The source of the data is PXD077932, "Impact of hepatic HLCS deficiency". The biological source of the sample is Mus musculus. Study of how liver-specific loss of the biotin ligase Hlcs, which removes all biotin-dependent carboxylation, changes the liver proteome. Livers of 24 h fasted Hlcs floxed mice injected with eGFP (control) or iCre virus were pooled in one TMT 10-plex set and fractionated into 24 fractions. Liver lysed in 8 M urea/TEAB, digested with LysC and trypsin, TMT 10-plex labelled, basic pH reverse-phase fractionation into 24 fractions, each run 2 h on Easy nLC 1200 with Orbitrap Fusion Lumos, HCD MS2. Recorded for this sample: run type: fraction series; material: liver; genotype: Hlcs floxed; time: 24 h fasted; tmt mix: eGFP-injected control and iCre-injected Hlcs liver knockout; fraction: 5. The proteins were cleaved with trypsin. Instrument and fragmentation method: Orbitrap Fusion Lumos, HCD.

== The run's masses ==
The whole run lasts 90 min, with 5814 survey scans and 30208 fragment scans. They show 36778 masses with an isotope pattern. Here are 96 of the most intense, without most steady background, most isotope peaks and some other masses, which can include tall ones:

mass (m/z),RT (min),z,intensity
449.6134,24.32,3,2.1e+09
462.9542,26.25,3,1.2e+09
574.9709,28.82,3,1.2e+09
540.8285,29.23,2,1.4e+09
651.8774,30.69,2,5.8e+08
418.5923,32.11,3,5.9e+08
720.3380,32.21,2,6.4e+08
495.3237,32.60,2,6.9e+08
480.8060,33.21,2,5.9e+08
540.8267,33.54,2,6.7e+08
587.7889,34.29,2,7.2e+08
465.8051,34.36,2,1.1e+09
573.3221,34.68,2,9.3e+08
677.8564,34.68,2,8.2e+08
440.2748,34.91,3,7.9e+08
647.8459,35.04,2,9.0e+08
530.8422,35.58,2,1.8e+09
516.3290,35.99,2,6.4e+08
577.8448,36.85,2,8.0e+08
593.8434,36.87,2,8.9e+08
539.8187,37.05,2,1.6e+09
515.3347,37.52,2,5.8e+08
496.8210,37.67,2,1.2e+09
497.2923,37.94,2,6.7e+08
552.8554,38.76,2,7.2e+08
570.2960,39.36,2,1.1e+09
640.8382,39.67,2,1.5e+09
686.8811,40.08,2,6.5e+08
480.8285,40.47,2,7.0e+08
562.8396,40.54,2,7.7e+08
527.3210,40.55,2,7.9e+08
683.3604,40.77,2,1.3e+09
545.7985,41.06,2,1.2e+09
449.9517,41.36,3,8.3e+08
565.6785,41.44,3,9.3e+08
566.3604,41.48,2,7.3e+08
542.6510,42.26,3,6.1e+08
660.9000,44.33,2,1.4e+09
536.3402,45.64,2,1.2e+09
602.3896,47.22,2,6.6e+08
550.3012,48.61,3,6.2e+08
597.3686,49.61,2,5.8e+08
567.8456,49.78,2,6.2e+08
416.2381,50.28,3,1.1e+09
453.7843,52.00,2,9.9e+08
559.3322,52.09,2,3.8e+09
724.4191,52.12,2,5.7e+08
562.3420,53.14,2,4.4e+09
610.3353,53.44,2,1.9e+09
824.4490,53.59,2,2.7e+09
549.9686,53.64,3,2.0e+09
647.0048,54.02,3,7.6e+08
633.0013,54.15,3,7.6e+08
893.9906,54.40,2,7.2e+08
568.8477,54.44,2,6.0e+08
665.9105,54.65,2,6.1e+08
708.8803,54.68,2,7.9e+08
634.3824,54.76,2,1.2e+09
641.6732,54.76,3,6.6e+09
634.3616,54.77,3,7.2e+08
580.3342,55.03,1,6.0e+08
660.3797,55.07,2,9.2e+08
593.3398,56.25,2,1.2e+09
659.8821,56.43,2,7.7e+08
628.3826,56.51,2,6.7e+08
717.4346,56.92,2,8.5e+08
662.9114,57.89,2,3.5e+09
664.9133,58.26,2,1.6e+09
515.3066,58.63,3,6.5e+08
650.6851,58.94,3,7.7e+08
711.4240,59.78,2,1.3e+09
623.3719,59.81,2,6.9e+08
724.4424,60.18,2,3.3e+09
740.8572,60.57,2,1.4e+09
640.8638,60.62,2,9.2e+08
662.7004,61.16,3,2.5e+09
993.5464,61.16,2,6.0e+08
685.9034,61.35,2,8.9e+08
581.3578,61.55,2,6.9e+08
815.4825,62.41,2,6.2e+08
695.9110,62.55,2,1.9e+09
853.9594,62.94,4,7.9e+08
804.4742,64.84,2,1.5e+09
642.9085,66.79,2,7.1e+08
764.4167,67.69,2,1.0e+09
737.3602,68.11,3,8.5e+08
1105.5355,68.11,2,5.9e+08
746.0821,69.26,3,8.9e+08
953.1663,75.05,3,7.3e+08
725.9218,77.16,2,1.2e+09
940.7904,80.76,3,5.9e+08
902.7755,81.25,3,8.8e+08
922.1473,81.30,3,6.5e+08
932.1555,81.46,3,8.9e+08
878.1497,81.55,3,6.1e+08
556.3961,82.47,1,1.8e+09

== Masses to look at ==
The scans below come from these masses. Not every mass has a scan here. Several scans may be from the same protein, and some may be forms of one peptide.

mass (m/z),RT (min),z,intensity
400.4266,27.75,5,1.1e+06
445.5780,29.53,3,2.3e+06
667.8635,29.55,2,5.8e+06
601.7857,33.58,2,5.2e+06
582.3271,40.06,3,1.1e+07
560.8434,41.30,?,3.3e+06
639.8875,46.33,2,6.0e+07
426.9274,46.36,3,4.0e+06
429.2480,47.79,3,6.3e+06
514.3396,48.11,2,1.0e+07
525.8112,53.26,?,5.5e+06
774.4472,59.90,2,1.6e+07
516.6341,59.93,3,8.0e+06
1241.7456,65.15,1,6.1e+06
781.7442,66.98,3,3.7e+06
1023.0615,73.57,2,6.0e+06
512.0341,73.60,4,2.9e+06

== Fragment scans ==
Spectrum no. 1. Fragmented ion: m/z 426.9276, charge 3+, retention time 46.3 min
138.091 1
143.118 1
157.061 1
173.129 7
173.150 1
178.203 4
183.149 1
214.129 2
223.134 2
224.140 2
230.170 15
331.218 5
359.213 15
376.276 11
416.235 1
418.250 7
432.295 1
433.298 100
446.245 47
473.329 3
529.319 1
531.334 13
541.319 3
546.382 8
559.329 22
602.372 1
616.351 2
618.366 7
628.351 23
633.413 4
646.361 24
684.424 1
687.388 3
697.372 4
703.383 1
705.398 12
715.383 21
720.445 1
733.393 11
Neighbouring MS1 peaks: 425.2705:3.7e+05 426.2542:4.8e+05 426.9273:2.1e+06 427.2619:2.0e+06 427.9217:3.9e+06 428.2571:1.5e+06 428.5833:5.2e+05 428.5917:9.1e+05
Ranking:
1. (tmt)-ESLSSIGK(tmt) (confidence 99%)
Labelled peaks: y1 = 376.276, y2 = 433.298, y3 = 546.382, y4 = 633.413, y5 = 720.445, b1 = 359.213, b2 = 446.245, b3 = 559.329, b4 = 646.361, b5 = 733.393, b3-H2O = 541.319, b4-H2O = 628.351, b5-H2O = 715.383, a1 = 331.218, a2 = 418.250, a3 = 531.334, a4 = 618.366, a5 = 705.398, intact tag = 230.170

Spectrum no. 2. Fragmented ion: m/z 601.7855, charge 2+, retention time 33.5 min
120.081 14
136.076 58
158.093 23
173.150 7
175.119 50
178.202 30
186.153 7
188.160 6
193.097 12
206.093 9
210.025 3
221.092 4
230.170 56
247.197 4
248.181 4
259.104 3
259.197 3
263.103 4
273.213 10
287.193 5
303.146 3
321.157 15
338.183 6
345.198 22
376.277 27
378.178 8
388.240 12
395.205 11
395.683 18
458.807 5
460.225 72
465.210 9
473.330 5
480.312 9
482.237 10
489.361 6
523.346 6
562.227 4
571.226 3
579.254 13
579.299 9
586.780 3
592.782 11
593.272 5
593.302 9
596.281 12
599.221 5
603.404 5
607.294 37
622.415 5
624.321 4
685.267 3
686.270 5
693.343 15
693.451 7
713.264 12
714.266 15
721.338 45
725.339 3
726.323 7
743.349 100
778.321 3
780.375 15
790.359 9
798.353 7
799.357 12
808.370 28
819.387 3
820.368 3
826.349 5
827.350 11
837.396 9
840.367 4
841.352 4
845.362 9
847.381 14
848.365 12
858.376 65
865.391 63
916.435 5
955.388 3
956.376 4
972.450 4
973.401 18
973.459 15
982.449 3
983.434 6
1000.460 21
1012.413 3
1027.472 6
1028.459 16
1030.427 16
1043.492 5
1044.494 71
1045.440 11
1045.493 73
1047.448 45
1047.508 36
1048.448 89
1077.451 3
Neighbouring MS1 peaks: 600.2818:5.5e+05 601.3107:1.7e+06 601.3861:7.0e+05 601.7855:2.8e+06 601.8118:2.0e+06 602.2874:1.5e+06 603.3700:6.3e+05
Ranking:
1. (tmt)-DDFNSGYR (confidence 99%)
Labelled peaks: y1 = 175.119, y2 = 338.183, y3 = 395.205, y4 = 482.237, y5 = 596.281, y6 = 743.349, y7 = 858.376, b1 = 345.198, b2 = 460.225, b3 = 607.294, b4 = 721.338, b5 = 808.370, b6 = 865.391, b7 = 1028.459, y1-NH3 = 158.093, y2-NH3 = 321.157, y3-NH3 = 378.178, y4-NH3 = 465.210, y5-NH3 = 579.254, y6-H2O = 725.339, y6-NH3 = 726.323, y7-H2O = 840.367, y7-NH3 = 841.352, b5-H2O = 790.359, b6-H2O = 847.381, b6-NH3 = 848.365, a3 = 579.299, a4 = 693.343, a5 = 780.375, a6 = 837.396, a7 = 1000.460, prec-H2O++ = 592.782, prec-NH3++ = 593.272, GY-CO internal = 193.097, GY internal = 221.092, NSG internal = 259.104, DF internal = 263.103, imm F = 120.081, imm Y = 136.076, intact tag = 230.170

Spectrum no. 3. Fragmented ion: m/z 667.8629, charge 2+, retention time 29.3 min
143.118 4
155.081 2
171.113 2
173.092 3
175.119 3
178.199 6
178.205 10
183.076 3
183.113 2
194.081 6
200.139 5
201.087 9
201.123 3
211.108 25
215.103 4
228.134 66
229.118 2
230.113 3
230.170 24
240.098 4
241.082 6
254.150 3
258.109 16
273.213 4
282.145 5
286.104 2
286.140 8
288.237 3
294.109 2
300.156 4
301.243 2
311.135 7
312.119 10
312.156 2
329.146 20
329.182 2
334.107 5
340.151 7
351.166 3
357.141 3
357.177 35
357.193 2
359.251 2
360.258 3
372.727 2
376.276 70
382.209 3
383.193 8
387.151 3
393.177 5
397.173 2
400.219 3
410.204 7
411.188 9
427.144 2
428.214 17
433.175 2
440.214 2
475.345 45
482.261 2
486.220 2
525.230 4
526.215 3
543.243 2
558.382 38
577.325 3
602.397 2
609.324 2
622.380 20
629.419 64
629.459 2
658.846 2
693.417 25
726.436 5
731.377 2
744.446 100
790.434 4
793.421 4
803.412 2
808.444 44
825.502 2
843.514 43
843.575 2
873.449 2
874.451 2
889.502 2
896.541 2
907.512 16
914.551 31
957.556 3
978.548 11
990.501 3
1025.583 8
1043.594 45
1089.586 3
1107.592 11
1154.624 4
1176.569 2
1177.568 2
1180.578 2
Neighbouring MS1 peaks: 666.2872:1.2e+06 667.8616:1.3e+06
Ranking:
1. VQEAVDAM(ox)VK(tmt) (confidence 99%)
Labelled peaks: y1 = 376.276, y2 = 475.345, y3 = 622.380, y4 = 693.417, y5 = 808.444, y6 = 907.512, y7 = 978.548, y8 = 1107.592, b2 = 228.134, b3 = 357.177, b4 = 428.214, y1-NH3 = 359.251, y3-CH4SO = 558.382, y4-CH4SO = 629.419, y5-CH4SO = 744.446, y5-H2O = 790.434, y6-CH4SO = 843.514, y6-H2O = 889.502, y7-CH4SO = 914.551, y8-CH4SO = 1043.594, y8-H2O = 1089.586, y9-H2O++ = 609.324, b2-NH3 = 211.108, b3-NH3 = 340.151, b4-H2O = 410.204, b4-NH3 = 411.188, a2 = 200.139, a3 = 329.182, a4 = 400.219, AV-CO internal = 143.118, AV internal = 171.113, EA-CO internal = 173.092, EA-H2O internal = 183.076, EA internal = 201.087, VD internal = 215.103, QE-CO internal = 230.113, QE-H2O internal = 240.098, QE internal = 258.109, EAV-H2O internal = 282.145, AVD internal = 286.140, EAV internal = 300.156, QEA-H2O internal = 311.135, QEA internal = 329.146, DAM(ox) internal = 334.107, VDAM(ox) internal = 433.175, intact tag = 230.170

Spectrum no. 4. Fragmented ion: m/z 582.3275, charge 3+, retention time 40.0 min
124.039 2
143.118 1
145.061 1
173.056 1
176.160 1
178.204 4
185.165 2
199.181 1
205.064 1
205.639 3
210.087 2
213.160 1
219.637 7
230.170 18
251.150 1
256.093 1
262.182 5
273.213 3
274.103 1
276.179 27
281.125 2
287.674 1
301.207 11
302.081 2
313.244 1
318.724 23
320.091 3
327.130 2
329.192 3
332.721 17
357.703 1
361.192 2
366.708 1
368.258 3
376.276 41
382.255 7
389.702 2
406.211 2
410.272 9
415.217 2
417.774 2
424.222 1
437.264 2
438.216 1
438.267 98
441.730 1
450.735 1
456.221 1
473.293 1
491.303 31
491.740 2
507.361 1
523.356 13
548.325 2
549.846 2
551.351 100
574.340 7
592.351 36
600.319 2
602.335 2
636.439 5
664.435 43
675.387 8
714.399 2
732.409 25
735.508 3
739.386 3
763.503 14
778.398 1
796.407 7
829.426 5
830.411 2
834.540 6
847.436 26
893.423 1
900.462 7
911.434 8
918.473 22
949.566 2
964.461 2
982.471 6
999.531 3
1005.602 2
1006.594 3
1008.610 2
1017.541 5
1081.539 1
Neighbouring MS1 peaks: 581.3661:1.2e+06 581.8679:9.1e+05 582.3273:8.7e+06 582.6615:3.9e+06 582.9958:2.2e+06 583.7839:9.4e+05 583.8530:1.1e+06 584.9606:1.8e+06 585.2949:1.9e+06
Ranking:
1. (tmt)-AHLIVAN(deam)GM(ox)TDK(tmt) (confidence 99%)
Labelled peaks: y1 = 376.276, y2 = 491.303, y3 = 592.351, y4 = 739.386, y5 = 796.407, y6 = 911.434, y6++ = 456.221, y7 = 982.471, y7++ = 491.740, y8 = 1081.539, b1 = 301.207, b2 = 438.267, b2++ = 219.637, b3 = 551.351, b3++ = 276.179, b4 = 664.435, b4++ = 332.721, b5 = 763.503, b5++ = 382.255, b6 = 834.540, b6++ = 417.774, b7 = 949.566, b8 = 1006.594, y2-H2O = 473.293, y3-H2O = 574.340, y3-H2O++ = 287.674, y4-CH4SO = 675.387, y4-H2O++ = 361.192, y5-CH4SO = 732.409, y5-H2O = 778.398, y5-H2O++ = 389.702, y6-CH4SO = 847.436, y6-H2O = 893.423, y6-CH4SO++ = 424.222, y7-CH4SO = 918.473, y7-H2O = 964.461, y8-CH4SO = 1017.541, a1 = 273.213, a2 = 410.272, a3 = 523.356, a4 = 636.439, a5 = 735.508, N(deam)G-CO internal = 145.061, N(deam)G internal = 173.056, IV-CO internal = 185.165, GM(ox) internal = 205.064, IV internal = 213.160, HL internal = 251.150, N(deam)GM(ox) internal = 320.091, intact tag = 230.170

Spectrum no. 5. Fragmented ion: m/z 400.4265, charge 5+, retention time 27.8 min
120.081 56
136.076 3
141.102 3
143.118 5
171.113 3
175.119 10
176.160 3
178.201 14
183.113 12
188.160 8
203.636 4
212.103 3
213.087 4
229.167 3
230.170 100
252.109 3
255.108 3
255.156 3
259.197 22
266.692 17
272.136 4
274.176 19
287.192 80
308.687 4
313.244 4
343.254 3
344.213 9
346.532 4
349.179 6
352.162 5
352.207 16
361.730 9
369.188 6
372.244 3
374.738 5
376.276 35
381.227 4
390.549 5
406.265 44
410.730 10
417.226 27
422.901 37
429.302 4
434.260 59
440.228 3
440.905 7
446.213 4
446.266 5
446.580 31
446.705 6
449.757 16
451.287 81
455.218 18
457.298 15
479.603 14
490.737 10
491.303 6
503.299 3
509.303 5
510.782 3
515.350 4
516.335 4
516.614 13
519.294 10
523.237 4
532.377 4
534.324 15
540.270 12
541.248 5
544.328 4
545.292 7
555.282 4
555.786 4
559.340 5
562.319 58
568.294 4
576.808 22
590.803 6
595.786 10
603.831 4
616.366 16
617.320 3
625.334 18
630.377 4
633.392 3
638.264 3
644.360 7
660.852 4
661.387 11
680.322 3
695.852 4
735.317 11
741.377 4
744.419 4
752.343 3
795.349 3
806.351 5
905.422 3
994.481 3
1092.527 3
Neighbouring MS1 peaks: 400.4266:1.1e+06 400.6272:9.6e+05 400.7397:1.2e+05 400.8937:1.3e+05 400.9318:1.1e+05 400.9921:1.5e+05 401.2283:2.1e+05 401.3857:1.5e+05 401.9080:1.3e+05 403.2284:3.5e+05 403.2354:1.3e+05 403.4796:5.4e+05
Ranking:
1. (tmt)-GFQVAPDRHNDRK(tmt) (confidence 99%)
Labelled peaks: y1 = 376.276, y2 = 532.377, y2++ = 266.692, y4++ = 381.227, y5++ = 449.757, y6+++ = 352.207, y7+++ = 390.549, y8+++ = 422.901, y9+++ = 446.580, y10+++ = 479.603, b1 = 287.192, b2 = 434.260, b3 = 562.319, b4 = 661.387, y2-NH3 = 515.350, y3-NH3 = 630.377, y4-NH3 = 744.419, y6-NH3++ = 519.294, y7-NH3++ = 576.808, y8-NH3++ = 625.334, y9-NH3++ = 660.852, b3-NH3 = 545.292, b4-NH3 = 644.360, a1 = 259.197, a2 = 406.265, a3 = 534.324, a4 = 633.392, VA-CO internal = 143.118, VA internal = 171.113, PD internal = 213.087, HN internal = 252.109, DR internal = 272.136, PDR internal = 369.188, APDR internal = 440.228, DRHN internal = 523.237, PDRHND internal = 735.317, imm F = 120.081, intact tag = 230.170

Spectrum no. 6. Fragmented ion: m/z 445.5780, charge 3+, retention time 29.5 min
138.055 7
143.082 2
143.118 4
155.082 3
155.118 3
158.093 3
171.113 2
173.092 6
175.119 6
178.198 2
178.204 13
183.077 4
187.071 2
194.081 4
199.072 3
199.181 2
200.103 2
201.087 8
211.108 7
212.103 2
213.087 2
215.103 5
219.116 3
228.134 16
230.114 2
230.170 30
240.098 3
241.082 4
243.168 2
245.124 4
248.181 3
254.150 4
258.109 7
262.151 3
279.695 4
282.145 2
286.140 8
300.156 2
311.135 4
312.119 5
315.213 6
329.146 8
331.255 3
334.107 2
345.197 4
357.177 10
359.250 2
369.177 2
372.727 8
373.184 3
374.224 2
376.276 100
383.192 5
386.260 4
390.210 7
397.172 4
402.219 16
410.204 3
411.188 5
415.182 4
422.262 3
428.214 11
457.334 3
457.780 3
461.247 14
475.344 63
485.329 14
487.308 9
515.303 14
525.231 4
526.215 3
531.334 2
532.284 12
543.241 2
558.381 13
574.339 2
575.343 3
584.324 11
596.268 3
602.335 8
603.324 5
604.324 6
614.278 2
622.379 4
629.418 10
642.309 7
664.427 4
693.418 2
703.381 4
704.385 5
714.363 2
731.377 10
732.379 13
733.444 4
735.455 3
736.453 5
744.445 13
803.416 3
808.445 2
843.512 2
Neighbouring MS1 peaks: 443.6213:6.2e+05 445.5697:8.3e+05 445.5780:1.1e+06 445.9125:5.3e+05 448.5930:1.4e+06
The same neutral mass as scan 3, in a different charge state and at about the same time. Recurring here: scan 3's b2, b3, b4, y1, y2, y3, y4 and y5.
Ranking:
1. VQEAVDAM(ox)VK(tmt) (confidence 99%)
Labelled peaks: y1 = 376.276, y2 = 475.344, y3 = 622.379, y4 = 693.418, y5 = 808.445, b2 = 228.134, b3 = 357.177, b4 = 428.214, b6 = 642.309, y1-NH3 = 359.250, y2-H2O = 457.334, y3-CH4SO = 558.381, y4-CH4SO = 629.418, y5-CH4SO = 744.445, y6-CH4SO = 843.512, b2-NH3 = 211.108, b4-H2O = 410.204, b4-NH3 = 411.188, EAV-H2O internal = 282.145, AVD internal = 286.140, EAV internal = 300.156, QEA-H2O internal = 311.135, QEA internal = 329.146, DAM(ox) internal = 334.107, EAVD internal = 415.182, intact tag = 230.170

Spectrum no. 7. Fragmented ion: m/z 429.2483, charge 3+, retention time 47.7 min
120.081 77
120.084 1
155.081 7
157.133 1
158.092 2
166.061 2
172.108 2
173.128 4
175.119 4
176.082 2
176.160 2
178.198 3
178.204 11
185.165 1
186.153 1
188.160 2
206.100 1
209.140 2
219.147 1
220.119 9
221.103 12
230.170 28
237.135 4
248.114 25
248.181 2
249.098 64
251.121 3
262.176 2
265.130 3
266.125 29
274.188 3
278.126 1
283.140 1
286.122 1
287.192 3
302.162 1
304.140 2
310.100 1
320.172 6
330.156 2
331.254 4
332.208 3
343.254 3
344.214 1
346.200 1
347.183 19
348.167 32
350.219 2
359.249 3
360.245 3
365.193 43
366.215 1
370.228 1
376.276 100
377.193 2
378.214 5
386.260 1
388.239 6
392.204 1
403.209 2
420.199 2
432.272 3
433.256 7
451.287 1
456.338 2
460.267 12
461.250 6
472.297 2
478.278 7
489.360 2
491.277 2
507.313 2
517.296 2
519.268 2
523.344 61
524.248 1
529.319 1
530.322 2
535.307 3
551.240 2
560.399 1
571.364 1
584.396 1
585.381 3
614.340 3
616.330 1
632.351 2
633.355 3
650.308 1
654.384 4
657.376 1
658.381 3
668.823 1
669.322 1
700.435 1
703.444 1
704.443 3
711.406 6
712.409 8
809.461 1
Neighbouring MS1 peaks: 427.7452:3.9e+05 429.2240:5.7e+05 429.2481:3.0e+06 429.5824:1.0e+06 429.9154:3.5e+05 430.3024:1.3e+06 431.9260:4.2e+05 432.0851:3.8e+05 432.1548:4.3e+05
Ranking:
1. QHVIPGMFK(tmt) (confidence 99%)
Labelled peaks: y1 = 376.276, y2 = 523.344, y2++ = 262.176, y3 = 654.384, y4 = 711.406, b2 = 266.125, b3 = 365.193, b4 = 478.278, b6 = 632.351, y1-NH3 = 359.249, b2-H2O = 248.114, b2-NH3 = 249.098, b3-H2O = 347.183, b3-NH3 = 348.167, b4-H2O = 460.267, b4-NH3 = 461.250, b6-H2O = 614.340, PG internal = 155.081, HV-CO internal = 209.140, HV internal = 237.135, PGM internal = 286.122, HVI internal = 350.219, imm F = 120.081, intact tag = 230.170

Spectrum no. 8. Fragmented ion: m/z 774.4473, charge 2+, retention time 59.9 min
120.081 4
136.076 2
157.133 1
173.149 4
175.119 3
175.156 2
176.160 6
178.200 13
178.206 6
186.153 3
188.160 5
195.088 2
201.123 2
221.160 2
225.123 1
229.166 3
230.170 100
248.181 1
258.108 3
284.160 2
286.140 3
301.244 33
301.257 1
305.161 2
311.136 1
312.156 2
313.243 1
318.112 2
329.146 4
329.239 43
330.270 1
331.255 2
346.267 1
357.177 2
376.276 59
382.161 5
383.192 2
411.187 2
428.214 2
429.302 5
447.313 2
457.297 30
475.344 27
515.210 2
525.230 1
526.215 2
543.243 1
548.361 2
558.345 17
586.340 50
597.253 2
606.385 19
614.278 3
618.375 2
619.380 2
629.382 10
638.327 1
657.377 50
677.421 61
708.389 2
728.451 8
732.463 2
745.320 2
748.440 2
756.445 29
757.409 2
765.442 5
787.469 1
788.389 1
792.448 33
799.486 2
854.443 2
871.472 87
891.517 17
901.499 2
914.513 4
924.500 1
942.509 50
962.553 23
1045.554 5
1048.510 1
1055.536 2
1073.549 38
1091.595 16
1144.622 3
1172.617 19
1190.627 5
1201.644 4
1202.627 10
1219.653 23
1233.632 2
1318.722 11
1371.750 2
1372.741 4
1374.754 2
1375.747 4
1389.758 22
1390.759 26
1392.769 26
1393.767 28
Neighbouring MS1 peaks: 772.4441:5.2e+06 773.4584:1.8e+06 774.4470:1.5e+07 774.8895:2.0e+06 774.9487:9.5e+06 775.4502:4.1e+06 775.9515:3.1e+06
Ranking:
1. (tmt)-VQEAVDAMVK(tmt) (confidence 99%)
Labelled peaks: y1 = 376.276, y2 = 475.344, y3 = 606.385, y4 = 677.421, y5 = 792.448, y6 = 891.517, y7 = 962.553, y8 = 1091.595, y9 = 1219.653, b1 = 329.239, b2 = 457.297, b3 = 586.340, b4 = 657.377, b5 = 756.445, b6 = 871.472, b7 = 942.509, b8 = 1073.549, b9 = 1172.617, y9-H2O = 1201.644, y9-NH3 = 1202.627, b6-NH3 = 854.443, b7-H2O = 924.500, b8-H2O = 1055.536, a1 = 301.244, a2 = 429.302, a3 = 558.345, a4 = 629.382, a5 = 728.451, a7 = 914.513, a8 = 1045.554, a9 = 1144.622, prec-H2O++ = 765.442, QE internal = 258.108, AVD internal = 286.140, QEA-H2O internal = 311.136, DAM internal = 318.112, QEA internal = 329.146, AVDA internal = 357.177, QEAV internal = 428.214, intact tag = 230.170

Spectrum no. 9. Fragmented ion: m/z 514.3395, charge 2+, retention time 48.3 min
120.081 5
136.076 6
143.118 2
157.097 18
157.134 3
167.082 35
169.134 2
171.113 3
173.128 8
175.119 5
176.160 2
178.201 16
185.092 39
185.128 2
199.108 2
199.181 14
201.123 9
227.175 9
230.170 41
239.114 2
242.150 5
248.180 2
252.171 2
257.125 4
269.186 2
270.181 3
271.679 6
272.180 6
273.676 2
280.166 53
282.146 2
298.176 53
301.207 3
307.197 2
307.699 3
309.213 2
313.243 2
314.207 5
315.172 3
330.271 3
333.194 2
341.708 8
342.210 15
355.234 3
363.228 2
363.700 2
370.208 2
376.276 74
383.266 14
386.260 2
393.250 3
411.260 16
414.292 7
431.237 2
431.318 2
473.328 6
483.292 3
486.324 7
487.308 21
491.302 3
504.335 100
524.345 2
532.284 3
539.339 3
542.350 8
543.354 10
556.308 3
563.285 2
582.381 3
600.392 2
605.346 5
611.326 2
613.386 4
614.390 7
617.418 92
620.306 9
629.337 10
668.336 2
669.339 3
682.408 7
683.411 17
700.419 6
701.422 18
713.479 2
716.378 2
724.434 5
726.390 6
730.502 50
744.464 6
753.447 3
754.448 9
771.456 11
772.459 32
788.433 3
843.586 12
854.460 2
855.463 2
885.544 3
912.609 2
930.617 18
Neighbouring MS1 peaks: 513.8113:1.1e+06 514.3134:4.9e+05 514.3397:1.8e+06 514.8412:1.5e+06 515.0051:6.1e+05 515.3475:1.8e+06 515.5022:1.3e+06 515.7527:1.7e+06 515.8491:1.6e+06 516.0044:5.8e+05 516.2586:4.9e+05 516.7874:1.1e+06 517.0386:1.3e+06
Ranking:
1. ISIPIQK(tmt) (confidence 65%)
Labelled peaks: y1 = 376.276, y2 = 504.335, y3 = 617.418, b2 = 201.123, b3 = 314.207, b4 = 411.260, b5 = 524.345, y2-H2O = 486.324, y2-NH3 = 487.308, y3-NH3 = 600.392, b4-H2O = 393.250, a2 = 173.128, a4 = 383.266, SIP-H2O internal = 280.166, SIP internal = 298.176, intact tag = 230.170

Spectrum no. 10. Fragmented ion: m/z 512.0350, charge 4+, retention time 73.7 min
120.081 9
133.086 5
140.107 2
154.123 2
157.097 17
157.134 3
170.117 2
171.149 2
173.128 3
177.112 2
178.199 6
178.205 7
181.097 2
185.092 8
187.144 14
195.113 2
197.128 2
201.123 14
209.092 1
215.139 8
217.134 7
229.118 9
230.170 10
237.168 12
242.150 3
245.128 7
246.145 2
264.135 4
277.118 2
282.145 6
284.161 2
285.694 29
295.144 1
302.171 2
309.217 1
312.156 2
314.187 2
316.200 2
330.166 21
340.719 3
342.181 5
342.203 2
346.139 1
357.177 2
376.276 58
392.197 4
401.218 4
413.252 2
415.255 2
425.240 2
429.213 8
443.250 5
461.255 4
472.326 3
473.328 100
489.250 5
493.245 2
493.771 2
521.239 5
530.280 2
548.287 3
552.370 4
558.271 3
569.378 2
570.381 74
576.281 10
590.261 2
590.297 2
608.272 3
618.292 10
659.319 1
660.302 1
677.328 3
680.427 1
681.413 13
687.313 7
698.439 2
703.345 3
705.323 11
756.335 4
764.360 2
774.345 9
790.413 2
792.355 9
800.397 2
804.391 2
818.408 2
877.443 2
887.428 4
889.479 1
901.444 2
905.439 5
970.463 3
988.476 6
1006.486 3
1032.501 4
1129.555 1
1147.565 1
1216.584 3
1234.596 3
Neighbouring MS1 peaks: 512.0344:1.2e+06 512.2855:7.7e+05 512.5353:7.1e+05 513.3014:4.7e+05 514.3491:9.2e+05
Ranking:
1. SPPFFESLTLDLQPPK(tmt) (confidence 99%)
Labelled peaks: y1 = 376.276, y2 = 473.328, y2++ = 237.168, y3 = 570.381, y3++ = 285.694, y4 = 698.439, b2 = 185.092, b3 = 282.145, b4 = 429.213, b5 = 576.281, b6 = 705.323, b7 = 792.355, b8 = 905.439, b9 = 1006.486, b11 = 1234.596, y3-H2O = 552.370, y4-H2O = 680.427, y4-NH3 = 681.413, b3-H2O = 264.135, b5-H2O = 558.271, b6-H2O = 687.313, b7-H2O = 774.345, b8-H2O = 887.428, b9-H2O = 988.476, b11-H2O = 1216.584, a2 = 157.097, a4 = 401.218, a5 = 548.287, a6 = 677.328, a7 = 764.360, a8 = 877.443, SL-CO internal = 173.128, LT-CO internal = 187.144, PP internal = 195.113, LT-H2O internal = 197.128, SL internal = 201.123, LT internal = 215.139, PF-CO internal = 217.134, LD internal = 229.118, LQ internal = 242.150, PF internal = 245.128, FE internal = 277.118, SLT-H2O internal = 284.161, FF internal = 295.144, SLT internal = 302.171, ESL-H2O internal = 312.156, ESL internal = 330.166, PPF internal = 342.181, LDL internal = 342.203, DLQ internal = 357.177, PFF internal = 392.197, SLTL internal = 415.255, LTLD internal = 443.250, PPFF internal = 489.250, PFFE internal = 521.239, PFFES internal = 608.272, PPFFE internal = 618.292, imm F = 120.081, intact tag = 230.170

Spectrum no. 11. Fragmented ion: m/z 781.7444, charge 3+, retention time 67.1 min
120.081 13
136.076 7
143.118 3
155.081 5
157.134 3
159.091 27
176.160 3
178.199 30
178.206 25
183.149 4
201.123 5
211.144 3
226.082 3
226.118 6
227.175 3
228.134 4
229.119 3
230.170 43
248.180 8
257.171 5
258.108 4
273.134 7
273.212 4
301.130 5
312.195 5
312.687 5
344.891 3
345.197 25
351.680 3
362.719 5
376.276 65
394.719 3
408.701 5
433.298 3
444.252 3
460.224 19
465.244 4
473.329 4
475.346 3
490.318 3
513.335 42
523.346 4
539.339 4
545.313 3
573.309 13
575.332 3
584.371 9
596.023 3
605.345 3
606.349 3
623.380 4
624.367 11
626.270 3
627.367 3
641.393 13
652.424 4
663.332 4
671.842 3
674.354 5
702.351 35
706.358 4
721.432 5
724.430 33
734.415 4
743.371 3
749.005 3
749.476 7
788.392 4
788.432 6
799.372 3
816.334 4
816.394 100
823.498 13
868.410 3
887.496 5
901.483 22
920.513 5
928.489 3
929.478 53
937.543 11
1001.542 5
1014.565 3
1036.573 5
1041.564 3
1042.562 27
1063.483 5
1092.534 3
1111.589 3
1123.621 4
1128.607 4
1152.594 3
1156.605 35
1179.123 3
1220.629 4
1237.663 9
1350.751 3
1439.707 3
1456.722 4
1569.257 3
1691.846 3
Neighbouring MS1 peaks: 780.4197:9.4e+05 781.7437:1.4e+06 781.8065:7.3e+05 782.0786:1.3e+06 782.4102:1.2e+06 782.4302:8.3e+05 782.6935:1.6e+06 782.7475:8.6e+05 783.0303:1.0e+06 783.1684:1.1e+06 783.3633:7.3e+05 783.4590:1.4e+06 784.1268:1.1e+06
Ranking:
1. (tmt)-N(deam)DIENILNWNVM(ox)QHK(tmt) (confidence 99%)
Labelled peaks: y1 = 376.276, y2 = 513.335, y2++ = 257.171, y3 = 641.393, y4 = 788.432, y4++ = 394.719, y5 = 887.496, y5++ = 444.252, y6 = 1001.542, b1 = 345.197, b2 = 460.224, b3 = 573.309, b4 = 702.351, b5 = 816.394, b6 = 929.478, b7 = 1042.562, b8 = 1156.605, b10 = 1456.722, y3-H2O = 623.380, y3-NH3 = 624.367, y3-NH3++ = 312.687, y4-CH4SO = 724.430, y4-CH4SO++ = 362.719, y5-CH4SO = 823.498, y6-CH4SO = 937.543, y7-CH4SO = 1123.621, y8-CH4SO = 1237.663, y9-CH4SO = 1350.751, b5-NH3 = 799.372, b10-NH3 = 1439.707, a3 = 545.313, a4 = 674.354, a6 = 901.483, a7 = 1014.565, a8 = 1128.607, DI-CO internal = 201.123, IL internal = 227.175, NI internal = 228.134, DI internal = 229.119, NW-CO internal = 273.134, NW internal = 301.130, imm W = 159.091, intact tag = 230.170

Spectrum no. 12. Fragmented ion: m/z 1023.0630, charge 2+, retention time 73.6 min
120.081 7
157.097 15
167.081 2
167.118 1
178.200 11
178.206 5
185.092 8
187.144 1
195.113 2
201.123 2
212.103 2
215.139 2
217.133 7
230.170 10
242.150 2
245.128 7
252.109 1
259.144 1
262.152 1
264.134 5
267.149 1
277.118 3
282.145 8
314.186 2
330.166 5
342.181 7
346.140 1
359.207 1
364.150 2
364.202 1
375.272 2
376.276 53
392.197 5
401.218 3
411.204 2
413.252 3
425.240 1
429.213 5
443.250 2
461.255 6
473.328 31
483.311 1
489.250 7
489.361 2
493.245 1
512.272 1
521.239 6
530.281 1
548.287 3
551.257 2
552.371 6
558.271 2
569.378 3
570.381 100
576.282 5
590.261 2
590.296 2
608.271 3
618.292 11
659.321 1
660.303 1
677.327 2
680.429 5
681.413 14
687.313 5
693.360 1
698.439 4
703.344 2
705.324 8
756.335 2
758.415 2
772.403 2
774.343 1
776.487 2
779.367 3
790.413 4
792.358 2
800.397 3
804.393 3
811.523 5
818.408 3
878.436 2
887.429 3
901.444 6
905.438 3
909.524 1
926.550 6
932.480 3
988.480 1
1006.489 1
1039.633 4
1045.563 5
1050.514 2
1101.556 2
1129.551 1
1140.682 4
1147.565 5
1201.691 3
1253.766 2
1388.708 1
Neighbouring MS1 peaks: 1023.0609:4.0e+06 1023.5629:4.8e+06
Same neutral mass as scan 10, at another charge and at about the same time. Recurring here: scan 10's b6, b7, b8, b9, y1, y2, y3 and y4.
Ranking:
1. SPPFFESLTLDLQPPK(tmt) (confidence 99%)
Labelled peaks: y1 = 376.276, y2 = 473.328, y3 = 570.381, y4 = 698.439, y5 = 811.523, y6 = 926.550, y7 = 1039.633, y8 = 1140.682, y9 = 1253.766, b2 = 185.092, b3 = 282.145, b4 = 429.213, b5 = 576.282, b6 = 705.324, b7 = 792.358, b8 = 905.438, b9 = 1006.489, y3-H2O = 552.371, y4-H2O = 680.429, y4-NH3 = 681.413, y6-NH3 = 909.524, b2-H2O = 167.081, b3-H2O = 264.134, b4-H2O = 411.204, b5-H2O = 558.271, b6-H2O = 687.313, b7-H2O = 774.343, b8-H2O = 887.429, b9-H2O = 988.480, b10-H2O = 1101.556, a2 = 157.097, a4 = 401.218, a5 = 548.287, a6 = 677.327, PP-CO internal = 167.118, LT-CO internal = 187.144, PP internal = 195.113, SL internal = 201.123, LT internal = 215.139, PF-CO internal = 217.133, LQ internal = 242.150, PF internal = 245.128, FE internal = 277.118, ESL internal = 330.166, PPF internal = 342.181, FES-H2O internal = 346.140, FES internal = 364.150, PFF internal = 392.197, LTLD internal = 443.250, PPFF internal = 489.250, PFFE internal = 521.239, PFFES internal = 608.271, PPFFE internal = 618.292, imm F = 120.081, intact tag = 230.170

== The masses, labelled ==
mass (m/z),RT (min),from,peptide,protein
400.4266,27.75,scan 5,(tmt)-GFQVAPDRHNDRK(tmt),Aco1
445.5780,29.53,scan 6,VQEAVDAM(ox)VK(tmt),Fam136a
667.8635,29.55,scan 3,VQEAVDAM(ox)VK(tmt),Fam136a
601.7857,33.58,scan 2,(tmt)-DDFNSGYR,Eif4h
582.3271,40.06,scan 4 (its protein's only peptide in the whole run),(tmt)-AHLIVAN(deam)GM(ox)TDK(tmt),Elovl2 (rests on one peptide)
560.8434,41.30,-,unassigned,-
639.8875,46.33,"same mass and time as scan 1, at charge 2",(tmt)-ESLSSIGK(tmt),Fam136a
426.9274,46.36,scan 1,(tmt)-ESLSSIGK(tmt),Fam136a
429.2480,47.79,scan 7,QHVIPGMFK(tmt),Aco1
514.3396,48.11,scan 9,ISIPIQK(tmt) (uncertain),-
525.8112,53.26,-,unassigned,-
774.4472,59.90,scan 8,(tmt)-VQEAVDAMVK(tmt),Fam136a
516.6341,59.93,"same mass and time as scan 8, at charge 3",(tmt)-VQEAVDAMVK(tmt),Fam136a
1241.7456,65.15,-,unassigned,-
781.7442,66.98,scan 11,(tmt)-N(deam)DIENILNWNVM(ox)QHK(tmt),Aco1
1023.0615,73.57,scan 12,SPPFFESLTLDLQPPK(tmt),Aco1
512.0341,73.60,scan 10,SPPFFESLTLDLQPPK(tmt),Aco1

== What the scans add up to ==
- Scans 1, 3, 6 and 8: 2 peptides of Protein FAM136A (Fam136a, Q9CR98). These scans cover residues 9-18 and 131-138 of its 138 residues.
- Scans 5, 7, 10, 11 and 12: 4 peptides of Cytoplasmic aconitate hydratase (Aco1, P28271). These scans cover residues 58-72, 401-413, 602-610 and 645-660 of its 889 residues.